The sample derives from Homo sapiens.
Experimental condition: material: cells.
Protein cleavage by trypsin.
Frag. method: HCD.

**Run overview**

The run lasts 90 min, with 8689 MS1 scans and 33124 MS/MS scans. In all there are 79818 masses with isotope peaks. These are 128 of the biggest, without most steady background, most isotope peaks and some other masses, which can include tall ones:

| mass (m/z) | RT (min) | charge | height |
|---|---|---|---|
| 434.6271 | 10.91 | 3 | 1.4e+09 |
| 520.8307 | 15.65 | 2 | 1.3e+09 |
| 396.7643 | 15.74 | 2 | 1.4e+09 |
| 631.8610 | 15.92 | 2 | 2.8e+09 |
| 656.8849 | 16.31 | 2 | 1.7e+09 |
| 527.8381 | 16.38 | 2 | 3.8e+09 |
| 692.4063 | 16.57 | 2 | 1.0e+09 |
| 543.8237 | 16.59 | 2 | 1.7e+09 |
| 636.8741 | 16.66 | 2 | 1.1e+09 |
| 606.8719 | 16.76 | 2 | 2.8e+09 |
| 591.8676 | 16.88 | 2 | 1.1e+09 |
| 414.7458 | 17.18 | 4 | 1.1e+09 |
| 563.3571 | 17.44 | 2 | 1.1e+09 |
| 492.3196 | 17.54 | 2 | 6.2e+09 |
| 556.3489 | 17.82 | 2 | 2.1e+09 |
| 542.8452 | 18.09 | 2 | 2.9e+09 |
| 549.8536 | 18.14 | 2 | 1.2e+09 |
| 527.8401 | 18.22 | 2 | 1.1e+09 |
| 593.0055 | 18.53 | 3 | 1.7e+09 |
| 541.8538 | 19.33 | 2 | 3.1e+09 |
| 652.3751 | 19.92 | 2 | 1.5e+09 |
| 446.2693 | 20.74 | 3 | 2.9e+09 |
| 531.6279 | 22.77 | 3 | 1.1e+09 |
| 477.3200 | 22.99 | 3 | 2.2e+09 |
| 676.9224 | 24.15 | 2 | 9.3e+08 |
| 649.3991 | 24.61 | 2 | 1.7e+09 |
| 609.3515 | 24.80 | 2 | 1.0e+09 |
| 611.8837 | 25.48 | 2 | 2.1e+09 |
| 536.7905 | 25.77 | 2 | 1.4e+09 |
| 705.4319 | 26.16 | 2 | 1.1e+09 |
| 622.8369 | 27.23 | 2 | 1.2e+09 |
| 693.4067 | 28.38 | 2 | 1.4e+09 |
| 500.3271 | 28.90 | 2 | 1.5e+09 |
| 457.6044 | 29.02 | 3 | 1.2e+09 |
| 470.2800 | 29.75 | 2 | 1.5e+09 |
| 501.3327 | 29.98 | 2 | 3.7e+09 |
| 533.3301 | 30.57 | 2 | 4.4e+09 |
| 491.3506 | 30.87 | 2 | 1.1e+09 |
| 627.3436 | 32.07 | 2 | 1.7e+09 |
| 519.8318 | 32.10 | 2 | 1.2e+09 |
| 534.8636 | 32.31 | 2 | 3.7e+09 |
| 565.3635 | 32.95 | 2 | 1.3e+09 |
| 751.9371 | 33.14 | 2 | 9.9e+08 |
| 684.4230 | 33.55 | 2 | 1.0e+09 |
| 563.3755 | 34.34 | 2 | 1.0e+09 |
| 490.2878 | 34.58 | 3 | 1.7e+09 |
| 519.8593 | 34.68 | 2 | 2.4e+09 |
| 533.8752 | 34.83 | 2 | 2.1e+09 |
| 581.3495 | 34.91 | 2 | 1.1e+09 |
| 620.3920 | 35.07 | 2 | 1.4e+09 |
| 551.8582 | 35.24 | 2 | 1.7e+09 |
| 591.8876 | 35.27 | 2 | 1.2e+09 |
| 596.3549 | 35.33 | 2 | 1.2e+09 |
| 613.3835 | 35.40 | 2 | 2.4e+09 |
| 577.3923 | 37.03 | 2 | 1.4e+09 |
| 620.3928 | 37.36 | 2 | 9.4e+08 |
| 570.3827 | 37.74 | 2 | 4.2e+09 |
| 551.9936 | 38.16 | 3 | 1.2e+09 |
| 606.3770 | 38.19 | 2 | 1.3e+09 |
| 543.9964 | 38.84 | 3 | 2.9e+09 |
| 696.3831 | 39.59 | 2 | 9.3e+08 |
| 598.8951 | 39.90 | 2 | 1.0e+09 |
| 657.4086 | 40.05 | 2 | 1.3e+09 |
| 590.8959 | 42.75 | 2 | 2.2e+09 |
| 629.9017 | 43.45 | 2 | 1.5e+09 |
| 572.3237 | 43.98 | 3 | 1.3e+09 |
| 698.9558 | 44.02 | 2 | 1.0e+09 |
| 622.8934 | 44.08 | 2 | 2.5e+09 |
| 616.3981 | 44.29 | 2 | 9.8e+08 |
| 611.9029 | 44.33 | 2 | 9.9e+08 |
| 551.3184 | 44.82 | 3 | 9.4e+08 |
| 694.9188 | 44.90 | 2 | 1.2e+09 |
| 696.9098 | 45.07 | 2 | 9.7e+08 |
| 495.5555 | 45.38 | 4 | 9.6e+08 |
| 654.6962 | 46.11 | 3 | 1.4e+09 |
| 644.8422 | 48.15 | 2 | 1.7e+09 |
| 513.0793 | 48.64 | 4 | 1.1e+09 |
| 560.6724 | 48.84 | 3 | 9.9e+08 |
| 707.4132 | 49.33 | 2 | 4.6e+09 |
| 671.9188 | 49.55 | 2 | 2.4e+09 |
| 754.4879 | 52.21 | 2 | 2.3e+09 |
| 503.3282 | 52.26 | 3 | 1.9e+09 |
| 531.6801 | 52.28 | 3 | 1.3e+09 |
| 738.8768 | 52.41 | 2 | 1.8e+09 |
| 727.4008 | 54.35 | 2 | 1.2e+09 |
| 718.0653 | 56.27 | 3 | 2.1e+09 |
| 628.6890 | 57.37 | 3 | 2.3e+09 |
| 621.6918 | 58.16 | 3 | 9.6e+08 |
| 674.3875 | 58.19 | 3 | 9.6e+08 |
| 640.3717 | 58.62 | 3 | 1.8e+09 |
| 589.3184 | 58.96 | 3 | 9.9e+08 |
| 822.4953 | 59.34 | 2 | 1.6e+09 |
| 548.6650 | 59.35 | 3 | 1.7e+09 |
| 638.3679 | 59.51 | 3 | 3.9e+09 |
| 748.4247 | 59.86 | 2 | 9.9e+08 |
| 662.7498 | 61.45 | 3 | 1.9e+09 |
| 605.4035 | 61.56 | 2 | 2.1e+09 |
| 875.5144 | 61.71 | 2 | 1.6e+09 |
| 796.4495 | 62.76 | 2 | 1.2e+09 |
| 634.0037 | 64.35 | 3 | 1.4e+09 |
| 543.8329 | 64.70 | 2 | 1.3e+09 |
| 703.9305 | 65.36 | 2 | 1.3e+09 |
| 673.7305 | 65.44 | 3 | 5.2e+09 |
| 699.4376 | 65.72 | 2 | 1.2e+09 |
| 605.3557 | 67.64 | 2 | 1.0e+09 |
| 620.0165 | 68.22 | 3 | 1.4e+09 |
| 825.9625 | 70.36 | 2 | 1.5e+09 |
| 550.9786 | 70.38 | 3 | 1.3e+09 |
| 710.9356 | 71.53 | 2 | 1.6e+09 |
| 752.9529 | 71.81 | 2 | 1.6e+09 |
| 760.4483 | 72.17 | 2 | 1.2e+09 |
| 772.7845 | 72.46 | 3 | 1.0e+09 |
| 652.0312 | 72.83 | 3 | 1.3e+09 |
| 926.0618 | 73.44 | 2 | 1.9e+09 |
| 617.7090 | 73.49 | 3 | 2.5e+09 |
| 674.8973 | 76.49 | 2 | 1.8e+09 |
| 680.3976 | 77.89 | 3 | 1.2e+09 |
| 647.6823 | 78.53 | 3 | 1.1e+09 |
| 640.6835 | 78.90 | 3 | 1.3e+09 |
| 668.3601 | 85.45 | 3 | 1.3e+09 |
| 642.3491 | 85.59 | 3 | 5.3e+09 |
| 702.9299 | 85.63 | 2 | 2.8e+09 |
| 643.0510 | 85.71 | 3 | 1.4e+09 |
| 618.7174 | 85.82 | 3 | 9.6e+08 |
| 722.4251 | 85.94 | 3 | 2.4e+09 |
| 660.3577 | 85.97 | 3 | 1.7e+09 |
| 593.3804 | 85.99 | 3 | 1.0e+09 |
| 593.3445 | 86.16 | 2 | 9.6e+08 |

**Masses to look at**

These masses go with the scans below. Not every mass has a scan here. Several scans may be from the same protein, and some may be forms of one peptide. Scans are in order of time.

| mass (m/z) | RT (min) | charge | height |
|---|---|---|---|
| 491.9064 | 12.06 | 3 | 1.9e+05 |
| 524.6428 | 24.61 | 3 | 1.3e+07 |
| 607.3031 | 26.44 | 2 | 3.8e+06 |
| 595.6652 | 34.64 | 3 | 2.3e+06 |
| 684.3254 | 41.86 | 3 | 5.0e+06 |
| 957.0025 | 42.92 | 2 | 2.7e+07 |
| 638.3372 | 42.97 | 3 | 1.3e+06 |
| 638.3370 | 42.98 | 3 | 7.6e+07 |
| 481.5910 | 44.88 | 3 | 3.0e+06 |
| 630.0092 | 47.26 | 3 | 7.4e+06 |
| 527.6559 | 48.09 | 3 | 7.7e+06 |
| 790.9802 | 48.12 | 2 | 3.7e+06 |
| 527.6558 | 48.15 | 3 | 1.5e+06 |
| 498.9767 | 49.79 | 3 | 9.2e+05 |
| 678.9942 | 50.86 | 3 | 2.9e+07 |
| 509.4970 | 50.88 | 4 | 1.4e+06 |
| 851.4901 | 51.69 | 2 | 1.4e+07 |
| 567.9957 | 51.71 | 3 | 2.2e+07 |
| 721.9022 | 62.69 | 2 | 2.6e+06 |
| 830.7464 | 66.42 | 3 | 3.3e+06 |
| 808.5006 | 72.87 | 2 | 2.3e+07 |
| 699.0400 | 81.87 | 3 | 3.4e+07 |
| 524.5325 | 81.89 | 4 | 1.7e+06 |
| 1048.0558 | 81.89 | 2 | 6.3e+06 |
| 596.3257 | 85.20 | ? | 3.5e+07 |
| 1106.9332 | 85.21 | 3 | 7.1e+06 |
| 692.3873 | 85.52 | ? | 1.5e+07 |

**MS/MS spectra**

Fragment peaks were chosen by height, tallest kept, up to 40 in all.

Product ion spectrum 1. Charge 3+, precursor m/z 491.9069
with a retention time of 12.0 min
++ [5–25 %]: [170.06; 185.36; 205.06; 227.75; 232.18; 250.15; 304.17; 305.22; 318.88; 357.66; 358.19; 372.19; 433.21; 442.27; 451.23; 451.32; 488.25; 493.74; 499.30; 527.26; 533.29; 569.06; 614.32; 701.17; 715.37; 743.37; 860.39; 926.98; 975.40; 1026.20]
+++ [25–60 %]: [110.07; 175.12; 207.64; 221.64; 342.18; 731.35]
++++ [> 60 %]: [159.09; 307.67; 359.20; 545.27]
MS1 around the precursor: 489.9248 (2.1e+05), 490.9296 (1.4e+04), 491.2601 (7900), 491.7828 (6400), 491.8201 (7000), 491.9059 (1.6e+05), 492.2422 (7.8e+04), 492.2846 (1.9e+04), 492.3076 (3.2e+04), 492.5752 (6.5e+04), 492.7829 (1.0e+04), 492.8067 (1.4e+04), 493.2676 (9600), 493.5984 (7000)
Assignments: 175.12 is y1+ +R; 359.20 is y3+ +PS; 488.25 is y4+ +E; 545.27 is y5+ +G; 731.35 is y6+ +W; 860.39 is y7+ +E; 442.27 is b1+ +[TMTpro]-H; 221.64 is b1++; 250.15 is b2++ +G; 614.32 is b3+ +D; 307.67 is b3++; 743.37 is b4+ +E; 372.19 is b4++; 493.74 is b6++ +WG; 342.18 is y3-NH3+; 527.26 is y5-H2O+; 357.66 is y6-NH3++; 715.37 is a4+; 110.07 is immonium H; 159.09 is immonium W; 305.22 is tag ion
Putative peptide: [TMTpro]-HGDEWGEPSR
Match confidence: 99%

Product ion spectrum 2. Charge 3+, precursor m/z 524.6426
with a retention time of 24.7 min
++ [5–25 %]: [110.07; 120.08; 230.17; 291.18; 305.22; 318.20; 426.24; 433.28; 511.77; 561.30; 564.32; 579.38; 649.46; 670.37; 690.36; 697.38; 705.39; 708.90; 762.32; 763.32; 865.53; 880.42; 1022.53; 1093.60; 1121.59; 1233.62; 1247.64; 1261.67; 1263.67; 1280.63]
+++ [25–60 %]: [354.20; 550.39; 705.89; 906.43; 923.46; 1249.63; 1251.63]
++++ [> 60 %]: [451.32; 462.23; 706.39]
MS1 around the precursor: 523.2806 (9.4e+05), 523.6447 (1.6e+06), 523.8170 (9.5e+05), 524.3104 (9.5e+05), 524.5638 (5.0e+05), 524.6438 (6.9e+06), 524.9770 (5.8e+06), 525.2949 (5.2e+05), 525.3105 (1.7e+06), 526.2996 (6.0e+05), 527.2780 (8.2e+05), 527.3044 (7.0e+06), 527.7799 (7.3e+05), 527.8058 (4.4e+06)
Assignments: 451.32 is y1+ +K[TMTpro]; 550.39 is y2+ +V; 649.46 is y3+ +V; 865.53 is y5+ +TD; 354.20 is b3++ +[TMTpro]-RMD; 923.46 is b5+ +TD; 462.23 is b5++; 1022.53 is b6+ +V; 511.77 is b6++; 1121.59 is b7+ +V; 561.30 is b7++; 1093.60 is y7-H2O+; 690.36 is b3-NH3+; 906.43 is b5-NH3+; 305.22 is tag ion
Putative peptide: [TMTpro]-RMDTDVVK[TMTpro]
Match confidence: 99%

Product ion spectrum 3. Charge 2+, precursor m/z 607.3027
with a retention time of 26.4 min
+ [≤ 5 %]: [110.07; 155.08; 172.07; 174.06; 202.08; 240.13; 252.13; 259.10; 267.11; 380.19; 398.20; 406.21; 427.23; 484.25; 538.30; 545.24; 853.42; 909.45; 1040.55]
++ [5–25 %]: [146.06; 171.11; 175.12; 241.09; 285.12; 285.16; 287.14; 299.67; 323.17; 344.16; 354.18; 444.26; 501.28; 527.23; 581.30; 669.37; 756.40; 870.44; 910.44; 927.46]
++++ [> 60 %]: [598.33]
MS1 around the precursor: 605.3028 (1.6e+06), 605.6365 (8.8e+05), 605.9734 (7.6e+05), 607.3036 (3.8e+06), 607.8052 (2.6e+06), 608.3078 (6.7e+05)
Assignments: 175.12 is y1+ +R; 444.26 is y4+ +PAT; 501.28 is y5+ +G; 598.33 is y6+ +P; 299.67 is y6++; 669.37 is y7+ +A; 756.40 is y8+ +S; 870.44 is y9+ +N; 927.46 is y10+ +G; 1040.55 is y11+ +L; 174.06 is b1+ +[Acetyl]-M; 287.14 is b2+ +L; 344.16 is b3+ +G; 545.24 is b5+ +NS; 427.23 is y4-NH3+; 484.25 is y5-NH3+; 581.30 is y6-NH3+; 853.42 is y9-NH3+; 909.45 is y10-H2O+; 910.44 is y10-NH3+; 527.23 is b5-H2O+; 146.06 is a1+; 155.08 is internal PG; 171.11 is internal LG; 172.07 is internal GN; 202.08 is internal NS; 241.09 is internal GNS-H2O; 252.13 is internal PGP; 259.10 is internal GNS; 285.16 is internal LGN; 323.17 is internal APGP
Putative peptide: [Acetyl]-MLGNSAPGPATR
Match confidence: 99%

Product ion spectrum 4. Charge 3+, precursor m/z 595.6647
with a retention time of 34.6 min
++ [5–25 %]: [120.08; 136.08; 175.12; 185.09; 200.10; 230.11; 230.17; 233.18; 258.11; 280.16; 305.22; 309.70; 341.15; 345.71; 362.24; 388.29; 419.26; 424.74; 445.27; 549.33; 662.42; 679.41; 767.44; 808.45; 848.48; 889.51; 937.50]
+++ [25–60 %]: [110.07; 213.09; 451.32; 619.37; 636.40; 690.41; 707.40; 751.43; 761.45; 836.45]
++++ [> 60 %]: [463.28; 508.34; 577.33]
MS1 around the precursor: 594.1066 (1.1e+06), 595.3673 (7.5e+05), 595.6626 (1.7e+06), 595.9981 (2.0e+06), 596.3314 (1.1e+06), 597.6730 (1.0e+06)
Assignments: 451.32 is y1+ +K[TMTpro]; 508.34 is y2+ +G; 636.40 is y3+ +Q; 767.44 is y4+ +M; 362.24 is b1+ +[TMTpro]-G; 577.33 is b3+ +SQ; 690.41 is b4+ +L; 761.45 is b5+ +A; 889.51 is b6+ +Q; 619.37 is y3-NH3+; 549.33 is a3+; 662.42 is a4+; 200.10 is internal AQ; 230.11 is internal QE-CO; 258.11 is internal QE; 305.22 is tag ion
Putative peptide: [TMTpro]-GSQLAQEMQGK[TMTpro]
Match confidence: 99%
Likely co-fragmented peptide: [TMTpro]-GTPFETPDQGK[TMTpro] [z=3] - 463.28 is b2+; 707.40 is b4+; 751.43 is y4+; 836.45 is b5+; 848.48 is y5+; 937.50 is b6+

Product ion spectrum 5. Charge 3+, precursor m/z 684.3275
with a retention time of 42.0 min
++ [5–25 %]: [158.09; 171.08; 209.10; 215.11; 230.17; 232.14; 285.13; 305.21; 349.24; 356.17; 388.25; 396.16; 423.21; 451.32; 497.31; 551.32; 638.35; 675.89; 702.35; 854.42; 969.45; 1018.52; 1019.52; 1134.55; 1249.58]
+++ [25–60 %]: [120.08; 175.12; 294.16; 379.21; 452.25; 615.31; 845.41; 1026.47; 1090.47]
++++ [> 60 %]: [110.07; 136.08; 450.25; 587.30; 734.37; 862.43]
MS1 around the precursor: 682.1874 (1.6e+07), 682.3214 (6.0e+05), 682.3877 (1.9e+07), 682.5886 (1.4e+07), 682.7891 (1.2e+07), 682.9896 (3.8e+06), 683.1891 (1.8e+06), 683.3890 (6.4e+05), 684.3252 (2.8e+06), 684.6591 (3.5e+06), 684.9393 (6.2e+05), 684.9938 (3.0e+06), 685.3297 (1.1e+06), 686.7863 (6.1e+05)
Assignments: 175.12 is y1+ +R; 232.14 is y2+ +G; 379.21 is y3+ +F; 450.25 is y4+ +A; 587.30 is y5+ +H; 294.16 is y5++; 734.37 is y6+ +F; 862.43 is y7+ +Q; 1018.52 is y9+ +GV; 452.25 is b1+ +[TMTpro]-M[Oxidation]; 615.31 is b2+ +Y; 702.35 is b3+ +S; 1090.47 is b7+; 158.09 is y1-NH3+; 215.11 is y2-NH3+; 845.41 is y7-NH3+; 423.21 is y7-NH3++; 551.32 is b2-CH4SO+; 638.35 is b3-CH4SO+; 854.42 is b5-CH4SO+; 969.45 is b6-CH4SO+; 1026.47 is b7-CH4SO+; 209.10 is internal HA; 285.13 is internal FH; 356.17 is internal FHA; 110.07 is immonium H; 120.08 is immonium F; 136.08 is immonium Y; 305.21 is tag ion
Putative peptide: [TMTpro]-M[Oxidation]YSTDDGVQFHAFGR
Match confidence: 99%

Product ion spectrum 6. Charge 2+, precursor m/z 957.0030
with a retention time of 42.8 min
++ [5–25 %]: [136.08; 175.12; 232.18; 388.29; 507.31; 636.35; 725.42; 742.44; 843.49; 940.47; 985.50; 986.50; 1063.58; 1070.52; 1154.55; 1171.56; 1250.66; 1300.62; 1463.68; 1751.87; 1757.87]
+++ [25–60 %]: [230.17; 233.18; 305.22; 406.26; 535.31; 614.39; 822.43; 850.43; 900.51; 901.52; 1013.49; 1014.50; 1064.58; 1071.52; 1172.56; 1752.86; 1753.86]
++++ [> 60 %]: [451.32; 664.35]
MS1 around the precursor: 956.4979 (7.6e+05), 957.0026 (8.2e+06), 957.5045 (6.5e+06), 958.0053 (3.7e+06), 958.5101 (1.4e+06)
Assignments: 451.32 is y1+ +K[TMTpro]; 614.39 is y2+ +Y; 742.44 is y3+ +Q; 843.49 is y4+ +T; 900.51 is y5+ +G; 1063.58 is y6+ +Y; 406.26 is b1+ +[TMTpro]-T; 535.31 is b2+ +E; 664.35 is b3+ +E; 850.43 is b4+ +W; 1013.49 is b5+ +Y; 1070.52 is b6+ +G; 1171.56 is b7+ +T; 725.42 is y3-NH3+; 507.31 is a2+; 636.35 is a3+; 822.43 is a4+; 985.50 is a5+; 136.08 is immonium Y; 305.22 is tag ion; 901.52 is y5+ 13C
Putative peptide: [TMTpro]-TEEWYGTQYK[TMTpro]
Match confidence: 99%

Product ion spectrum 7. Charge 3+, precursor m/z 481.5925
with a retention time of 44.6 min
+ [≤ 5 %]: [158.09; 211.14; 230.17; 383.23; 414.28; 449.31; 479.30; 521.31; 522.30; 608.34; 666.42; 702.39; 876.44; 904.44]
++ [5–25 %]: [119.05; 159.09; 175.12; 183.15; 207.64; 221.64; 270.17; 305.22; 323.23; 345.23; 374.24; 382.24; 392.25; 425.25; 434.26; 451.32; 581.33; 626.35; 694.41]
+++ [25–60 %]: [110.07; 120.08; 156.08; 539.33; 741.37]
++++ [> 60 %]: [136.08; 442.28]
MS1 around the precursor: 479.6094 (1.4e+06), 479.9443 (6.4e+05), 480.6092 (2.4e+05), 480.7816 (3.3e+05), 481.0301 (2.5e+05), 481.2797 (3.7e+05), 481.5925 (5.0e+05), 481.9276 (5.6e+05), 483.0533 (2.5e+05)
Assignments: 175.12 is y1+ +R; 345.23 is y3+ +LG; 442.28 is y4+ +P; 221.64 is y4++; 539.33 is y5+ +P; 270.17 is y5++; 702.39 is y6+ +Y; 392.25 is b1+ +[TMTpro]-S; 626.35 is b3+ +FS; 741.37 is b4+ +D; 904.44 is b5+ +Y; 158.09 is y1-NH3+; 425.25 is y4-NH3+; 522.30 is y5-NH3+; 521.31 is b2-H2O+; 608.34 is b3-H2O+; 876.44 is a5+; 183.15 is internal PL-CO; 211.14 is internal PL; 120.08 is immonium F; 136.08 is immonium Y; 305.22 is tag ion
Putative peptide: [TMTpro]-SFSDYPPLGR
Match confidence: 99%

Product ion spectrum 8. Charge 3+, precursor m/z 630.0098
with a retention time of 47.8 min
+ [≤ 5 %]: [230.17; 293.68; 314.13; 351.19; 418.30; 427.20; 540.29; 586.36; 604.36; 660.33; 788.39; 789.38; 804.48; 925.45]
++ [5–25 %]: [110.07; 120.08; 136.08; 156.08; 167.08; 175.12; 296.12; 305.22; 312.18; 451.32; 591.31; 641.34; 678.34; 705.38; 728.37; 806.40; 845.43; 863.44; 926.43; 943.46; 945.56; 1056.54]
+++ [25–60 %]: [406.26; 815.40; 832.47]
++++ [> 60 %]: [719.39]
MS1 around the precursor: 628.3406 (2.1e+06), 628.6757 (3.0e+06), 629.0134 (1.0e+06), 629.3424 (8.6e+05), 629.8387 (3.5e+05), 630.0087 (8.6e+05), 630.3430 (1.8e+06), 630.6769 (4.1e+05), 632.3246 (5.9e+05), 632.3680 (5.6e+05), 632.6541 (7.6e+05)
Assignments: 156.08 is y1+ +H; 312.18 is y2+ +R; 427.20 is y3+ +D; 540.29 is y4+ +L; 641.34 is y5+ +T; 728.37 is y6+ +S; 815.40 is y7+ +S; 943.46 is y8+ +Q; 1056.54 is y9+ +L; 406.26 is b1+ +[TMTpro]-T; 604.36 is b3+ +PT; 719.39 is b4+ +D; 832.47 is b5+ +L; 945.56 is b6+ +L; 925.45 is y8-H2O+; 926.43 is y8-NH3+; 586.36 is b3-H2O+; 804.48 is a5+; 296.12 is internal PTD-H2O; 314.13 is internal PTD; 110.07 is immonium H; 305.22 is tag ion
Putative peptide: [TMTpro]-TPTDLLQSSTLDRH
Match confidence: 99%

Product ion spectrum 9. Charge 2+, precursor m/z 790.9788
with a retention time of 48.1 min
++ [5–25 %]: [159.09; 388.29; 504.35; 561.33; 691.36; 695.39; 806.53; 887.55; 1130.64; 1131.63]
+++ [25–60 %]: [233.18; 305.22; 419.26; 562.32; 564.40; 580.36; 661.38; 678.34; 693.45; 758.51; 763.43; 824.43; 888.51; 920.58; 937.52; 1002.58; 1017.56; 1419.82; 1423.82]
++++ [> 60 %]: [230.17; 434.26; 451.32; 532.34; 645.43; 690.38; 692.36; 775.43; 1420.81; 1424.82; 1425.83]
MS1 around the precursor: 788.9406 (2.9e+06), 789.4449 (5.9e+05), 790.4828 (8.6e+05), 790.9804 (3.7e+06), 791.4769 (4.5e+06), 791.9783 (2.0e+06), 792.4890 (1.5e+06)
Assignments: 451.32 is y1+ +K[TMTpro]; 564.40 is y2+ +L; 693.45 is y3+ +E; 806.53 is y4+ +I; 920.58 is y5+ +N; 434.26 is b1+ +[TMTpro]-E; 562.32 is b2+ +Q; 661.38 is b3+ +V; 775.43 is b4+ +N; 888.51 is b5+ +I; 1017.56 is b6+ +E; 1130.64 is b7+ +L; 305.22 is tag ion; 1131.63 is b7+ 13C
Putative peptide: [TMTpro]-EQVNIELK[TMTpro]
Match confidence: 99%

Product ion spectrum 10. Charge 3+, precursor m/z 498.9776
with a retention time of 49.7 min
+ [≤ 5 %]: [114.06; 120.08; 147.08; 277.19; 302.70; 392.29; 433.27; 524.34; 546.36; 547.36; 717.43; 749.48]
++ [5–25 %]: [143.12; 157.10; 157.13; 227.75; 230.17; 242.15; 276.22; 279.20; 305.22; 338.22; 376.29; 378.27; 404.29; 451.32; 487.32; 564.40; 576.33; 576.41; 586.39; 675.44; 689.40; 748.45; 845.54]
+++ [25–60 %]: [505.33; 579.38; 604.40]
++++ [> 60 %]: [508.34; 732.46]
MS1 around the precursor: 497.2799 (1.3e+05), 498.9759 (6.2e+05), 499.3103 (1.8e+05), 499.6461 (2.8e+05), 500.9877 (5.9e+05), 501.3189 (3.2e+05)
Assignments: nothing assigned
Putative peptide: unknown

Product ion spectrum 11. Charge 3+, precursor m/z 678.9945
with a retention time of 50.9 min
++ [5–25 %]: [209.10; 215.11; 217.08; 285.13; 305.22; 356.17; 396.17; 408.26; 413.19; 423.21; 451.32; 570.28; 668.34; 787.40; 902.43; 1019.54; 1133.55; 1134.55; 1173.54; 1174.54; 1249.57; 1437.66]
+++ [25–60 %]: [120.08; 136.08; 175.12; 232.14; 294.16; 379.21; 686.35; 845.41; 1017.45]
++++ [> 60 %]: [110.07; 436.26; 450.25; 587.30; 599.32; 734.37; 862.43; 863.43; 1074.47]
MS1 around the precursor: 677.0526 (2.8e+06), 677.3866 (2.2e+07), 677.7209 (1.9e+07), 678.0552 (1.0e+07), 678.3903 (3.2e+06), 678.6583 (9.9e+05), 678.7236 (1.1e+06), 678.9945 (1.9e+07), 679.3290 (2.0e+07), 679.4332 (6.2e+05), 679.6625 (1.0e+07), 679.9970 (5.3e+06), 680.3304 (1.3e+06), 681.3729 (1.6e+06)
Compared with scan 5, this peptide measures about 16.00 Da lighter. Recurring here: scan 5's y1+, y2+, y3+, y4+, y5+, y5++, y6+ and y7+. Moved by the same mass: scan 5's b1+ to 436.26, b2+ to 599.32, b3+ to 686.35, b7+ to 1074.47.
Assignments: 175.12 is y1+ +R; 232.14 is y2+ +G; 379.21 is y3+ +F; 450.25 is y4+ +A; 587.30 is y5+ +H; 294.16 is y5++; 734.37 is y6+ +F; 862.43 is y7+ +Q; 1133.55 is y10+ +DGV; 436.26 is b1+ +[TMTpro]-M; 599.32 is b2+ +Y; 686.35 is b3+ +S; 787.40 is b4+ +T; 902.43 is b5+ +D; 1017.45 is b6+ +D; 1074.47 is b7+ +G; 1173.54 is b8+ +V; 215.11 is y2-NH3+; 570.28 is y5-NH3+; 845.41 is y7-NH3+; 423.21 is y7-NH3++; 668.34 is b3-H2O+; 408.26 is a1+; 209.10 is internal HA; 217.08 is internal TD; 285.13 is internal FH; 356.17 is internal FHA; 413.19 is internal QFH; 110.07 is immonium H; 120.08 is immonium F; 136.08 is immonium Y; 305.22 is tag ion; 863.43 is y7+ 13C; 1174.54 is b8+ 13C
Putative peptide: [TMTpro]-MYSTDDGVQFHAFGR
Match confidence: 99%

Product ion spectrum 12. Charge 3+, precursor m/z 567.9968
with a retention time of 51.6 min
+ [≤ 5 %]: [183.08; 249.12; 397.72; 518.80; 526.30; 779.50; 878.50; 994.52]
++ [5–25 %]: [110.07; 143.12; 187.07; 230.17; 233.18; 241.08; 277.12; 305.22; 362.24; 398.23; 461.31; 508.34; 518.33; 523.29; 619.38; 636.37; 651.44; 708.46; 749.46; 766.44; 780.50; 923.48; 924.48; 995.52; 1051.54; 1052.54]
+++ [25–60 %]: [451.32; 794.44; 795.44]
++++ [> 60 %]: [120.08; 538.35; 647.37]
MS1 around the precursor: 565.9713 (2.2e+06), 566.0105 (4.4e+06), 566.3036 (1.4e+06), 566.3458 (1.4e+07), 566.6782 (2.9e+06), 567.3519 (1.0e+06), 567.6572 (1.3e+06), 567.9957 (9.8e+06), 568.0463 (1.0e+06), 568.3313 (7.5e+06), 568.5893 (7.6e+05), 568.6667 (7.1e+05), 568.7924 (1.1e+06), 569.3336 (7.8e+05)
Assignments: 451.32 is y1+ +K[TMTpro]; 538.35 is y2+ +S; 651.44 is y3+ +I; 708.46 is y4+ +G; 779.50 is y5+ +A; 362.24 is b1+ +[TMTpro]-G; 461.31 is b2+ +V; 518.33 is b3+ +G; 647.37 is b4+ +E; 794.44 is b5+ +F; 923.48 is b6+ +E; 994.52 is b7+ +A; 1051.54 is b8+ +G; 619.38 is a4+; 766.44 is a5+; 187.07 is internal GE; 249.12 is internal EF-CO; 277.12 is internal EF; 120.08 is immonium F; 305.22 is tag ion
Putative peptide: [TMTpro]-GVGEFEAGISK[TMTpro]
Match confidence: 99%

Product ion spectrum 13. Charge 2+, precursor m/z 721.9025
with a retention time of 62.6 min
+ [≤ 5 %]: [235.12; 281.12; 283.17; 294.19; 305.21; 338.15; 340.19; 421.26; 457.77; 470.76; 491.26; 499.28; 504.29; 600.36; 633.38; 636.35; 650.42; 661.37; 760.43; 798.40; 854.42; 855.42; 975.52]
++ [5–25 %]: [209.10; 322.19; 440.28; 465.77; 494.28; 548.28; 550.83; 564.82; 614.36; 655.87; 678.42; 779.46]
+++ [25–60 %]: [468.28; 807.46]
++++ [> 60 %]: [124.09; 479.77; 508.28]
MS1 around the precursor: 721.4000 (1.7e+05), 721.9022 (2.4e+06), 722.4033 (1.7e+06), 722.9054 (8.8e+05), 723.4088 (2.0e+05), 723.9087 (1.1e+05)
Assignments: nothing assigned
Putative peptide: no peptide assigned

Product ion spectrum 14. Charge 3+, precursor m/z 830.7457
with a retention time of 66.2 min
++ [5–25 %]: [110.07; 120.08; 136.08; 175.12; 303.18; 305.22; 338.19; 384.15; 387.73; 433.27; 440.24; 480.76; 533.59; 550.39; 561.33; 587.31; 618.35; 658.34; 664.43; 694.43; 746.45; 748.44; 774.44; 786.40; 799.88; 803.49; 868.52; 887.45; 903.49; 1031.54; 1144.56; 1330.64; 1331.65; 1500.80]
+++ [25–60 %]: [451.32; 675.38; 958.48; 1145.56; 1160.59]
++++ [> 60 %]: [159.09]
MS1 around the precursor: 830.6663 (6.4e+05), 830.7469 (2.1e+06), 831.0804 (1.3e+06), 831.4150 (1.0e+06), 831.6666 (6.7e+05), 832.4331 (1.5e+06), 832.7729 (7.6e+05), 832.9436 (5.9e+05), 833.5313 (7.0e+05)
Assignments: 175.12 is y1+ +R; 303.18 is y2+ +Q; 440.24 is y3+ +H; 587.31 is y4+ +F; 658.34 is y5+ +A; 786.40 is y6+ +Q; 887.45 is y7+ +T; 958.48 is y8+ +A; 1144.56 is y9+ +W; 1330.64 is y10+ +W; 433.27 is b1+ +[TMTpro]-Q; 561.33 is b3+ +GA; 618.35 is b4+ +G; 675.38 is b5+ +G; 774.44 is b6+ +V; 903.49 is b7+ +E; 1031.54 is b9+ +GA; 1160.59 is b10+ +E; 746.45 is a6+; 110.07 is immonium H; 120.08 is immonium F; 159.09 is immonium W; 305.22 is tag ion; 1145.56 is y9+ 13C; 1331.65 is y10+ 13C
Putative peptide: [TMTpro]-QGAGGVEGAEWWATQAFHQR
Match confidence: 99%

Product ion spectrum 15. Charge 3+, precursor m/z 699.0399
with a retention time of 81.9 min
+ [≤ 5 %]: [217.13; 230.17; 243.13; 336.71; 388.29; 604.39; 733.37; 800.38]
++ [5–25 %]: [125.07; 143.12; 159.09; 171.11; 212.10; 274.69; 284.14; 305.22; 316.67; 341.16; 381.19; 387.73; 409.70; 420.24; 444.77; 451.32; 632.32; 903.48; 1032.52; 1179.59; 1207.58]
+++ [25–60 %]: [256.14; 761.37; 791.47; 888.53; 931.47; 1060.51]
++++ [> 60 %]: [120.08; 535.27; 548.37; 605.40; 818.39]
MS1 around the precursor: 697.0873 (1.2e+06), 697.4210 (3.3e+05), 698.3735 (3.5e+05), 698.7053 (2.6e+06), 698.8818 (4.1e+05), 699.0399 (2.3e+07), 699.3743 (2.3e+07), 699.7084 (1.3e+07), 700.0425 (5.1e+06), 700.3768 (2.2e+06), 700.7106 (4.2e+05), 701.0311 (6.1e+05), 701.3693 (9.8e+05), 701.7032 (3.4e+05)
Assignments: 451.32 is y1+ +K[TMTpro]; 548.37 is y2+ +P; 274.69 is y2++; 605.40 is y3+ +G; 791.47 is y4+ +W; 888.53 is y5+ +P; 444.77 is y5++; 420.24 is b1+ +[TMTpro]-D; 535.27 is b2+ +D; 632.32 is b3+ +P; 761.37 is b4+ +E; 818.39 is b5+ +G; 931.47 is b6+ +L; 1060.51 is b7+ +E; 1207.58 is b8+ +F; 387.73 is y4-NH3++; 800.38 is b5-H2O+; 733.37 is a4+; 903.48 is a6+; 1032.52 is a7+; 1179.59 is a8+; 143.12 is internal GL-CO; 171.11 is internal GL; 243.13 is internal LE; 256.14 is internal PW-CO; 284.14 is internal PW; 341.16 is internal PWG; 120.08 is immonium F; 159.09 is immonium W; 305.22 is tag ion
Putative peptide: [TMTpro]-DDPEGLEFPWGPK[TMTpro]
Match confidence: 99%

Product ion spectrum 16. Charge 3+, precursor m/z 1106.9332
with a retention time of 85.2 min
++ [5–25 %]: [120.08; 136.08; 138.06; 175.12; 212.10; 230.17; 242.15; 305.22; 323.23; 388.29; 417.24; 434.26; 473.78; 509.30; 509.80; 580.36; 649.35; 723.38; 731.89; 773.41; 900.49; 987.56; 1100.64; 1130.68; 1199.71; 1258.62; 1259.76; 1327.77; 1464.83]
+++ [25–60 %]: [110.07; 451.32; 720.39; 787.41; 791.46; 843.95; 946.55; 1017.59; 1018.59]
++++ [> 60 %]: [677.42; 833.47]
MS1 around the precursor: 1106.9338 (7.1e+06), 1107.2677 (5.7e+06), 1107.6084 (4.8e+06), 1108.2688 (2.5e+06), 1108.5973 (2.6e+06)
Assignments: 451.32 is y1+ +K[TMTpro]; 580.36 is y2+ +E; 677.42 is y3+ +P; 791.46 is y4+ +N; 1018.59 is y6+ +NI; 509.80 is y6++; 434.26 is b1+ +[TMTpro]-E; 649.35 is b4+ +AGS; 720.39 is b5+ +A; 833.47 is b6+ +L; 946.55 is b7+ +L; 1017.59 is b8+ +A; 1130.68 is b9+ +L; 212.10 is internal NP; 242.15 is internal LQ; 305.22 is tag ion
Putative peptide: [TMTpro]-EAGSALLALQQTALQEDQENINPEK[TMTpro]
Match confidence: 99%

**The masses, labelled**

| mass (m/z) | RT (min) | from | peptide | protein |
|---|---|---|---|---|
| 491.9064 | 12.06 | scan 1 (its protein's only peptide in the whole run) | [TMTpro]-HGDEWGEPSR | UNKL (rests on one peptide) |
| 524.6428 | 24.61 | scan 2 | [TMTpro]-RMDTDVVK[TMTpro] | UBE2H |
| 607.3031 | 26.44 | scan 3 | [Acetyl]-MLGNSAPGPATR | CCNA2 |
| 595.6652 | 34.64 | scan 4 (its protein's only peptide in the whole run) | [TMTpro]-GSQLAQEMQGK[TMTpro] | FAAP24 (rests on one peptide) |
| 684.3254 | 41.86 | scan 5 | [TMTpro]-M[Oxidation]YSTDDGVQFHAFGR | EFTUD2 |
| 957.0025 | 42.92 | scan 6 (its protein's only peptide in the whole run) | [TMTpro]-TEEWYGTQYK[TMTpro] | IDE (rests on one peptide) |
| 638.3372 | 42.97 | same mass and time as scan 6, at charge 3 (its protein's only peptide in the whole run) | [TMTpro]-TEEWYGTQYK[TMTpro] | IDE (rests on one peptide) |
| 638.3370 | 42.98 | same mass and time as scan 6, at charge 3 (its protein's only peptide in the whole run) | [TMTpro]-TEEWYGTQYK[TMTpro] | IDE (rests on one peptide) |
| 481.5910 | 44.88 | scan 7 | [TMTpro]-SFSDYPPLGR | EEF1A1 (or a close relative) |
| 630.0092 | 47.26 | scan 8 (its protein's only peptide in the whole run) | [TMTpro]-TPTDLLQSSTLDRH | CNOT4 (or a close relative) (rests on one peptide) |
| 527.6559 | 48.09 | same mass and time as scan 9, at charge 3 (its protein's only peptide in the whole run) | [TMTpro]-EQVNIELK[TMTpro] | NCOA6 (rests on one peptide) |
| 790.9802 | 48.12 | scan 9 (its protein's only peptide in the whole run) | [TMTpro]-EQVNIELK[TMTpro] | NCOA6 (rests on one peptide) |
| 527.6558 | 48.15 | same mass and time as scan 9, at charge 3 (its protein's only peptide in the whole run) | [TMTpro]-EQVNIELK[TMTpro] | NCOA6 (rests on one peptide) |
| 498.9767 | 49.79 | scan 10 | unknown | - |
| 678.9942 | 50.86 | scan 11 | [TMTpro]-MYSTDDGVQFHAFGR | EFTUD2 |
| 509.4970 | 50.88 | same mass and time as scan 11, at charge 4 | [TMTpro]-MYSTDDGVQFHAFGR | EFTUD2 |
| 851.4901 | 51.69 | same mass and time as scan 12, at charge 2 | [TMTpro]-GVGEFEAGISK[TMTpro] | EEF1A1 (or a close relative) |
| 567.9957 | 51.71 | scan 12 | [TMTpro]-GVGEFEAGISK[TMTpro] | EEF1A1 (or a close relative) |
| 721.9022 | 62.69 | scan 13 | unknown | - |
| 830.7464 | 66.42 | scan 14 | [TMTpro]-QGAGGVEGAEWWATQAFHQR | CSPG4 |
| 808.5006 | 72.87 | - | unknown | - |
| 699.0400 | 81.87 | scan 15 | [TMTpro]-DDPEGLEFPWGPK[TMTpro] | NXN |
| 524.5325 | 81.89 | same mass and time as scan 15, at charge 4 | [TMTpro]-DDPEGLEFPWGPK[TMTpro] | NXN |
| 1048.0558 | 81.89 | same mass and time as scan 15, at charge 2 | [TMTpro]-DDPEGLEFPWGPK[TMTpro] | NXN |
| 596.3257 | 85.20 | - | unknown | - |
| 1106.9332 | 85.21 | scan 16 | [TMTpro]-EAGSALLALQQTALQEDQENINPEK[TMTpro] | CCNA2 |
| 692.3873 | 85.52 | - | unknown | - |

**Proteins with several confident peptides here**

- Scans 3 and 16: 2 peptides of Cyclin-A2 (CCNA2, P20248). These scans cover residues 1-37 of its 432 residues.
- Scans 7 and 12: 2 peptides of Elongation factor 1-alpha 1 (EEF1A1, P68104). These scans cover residues 119-129 and 414-423 of its 462 residues. Each could also come from a close relative.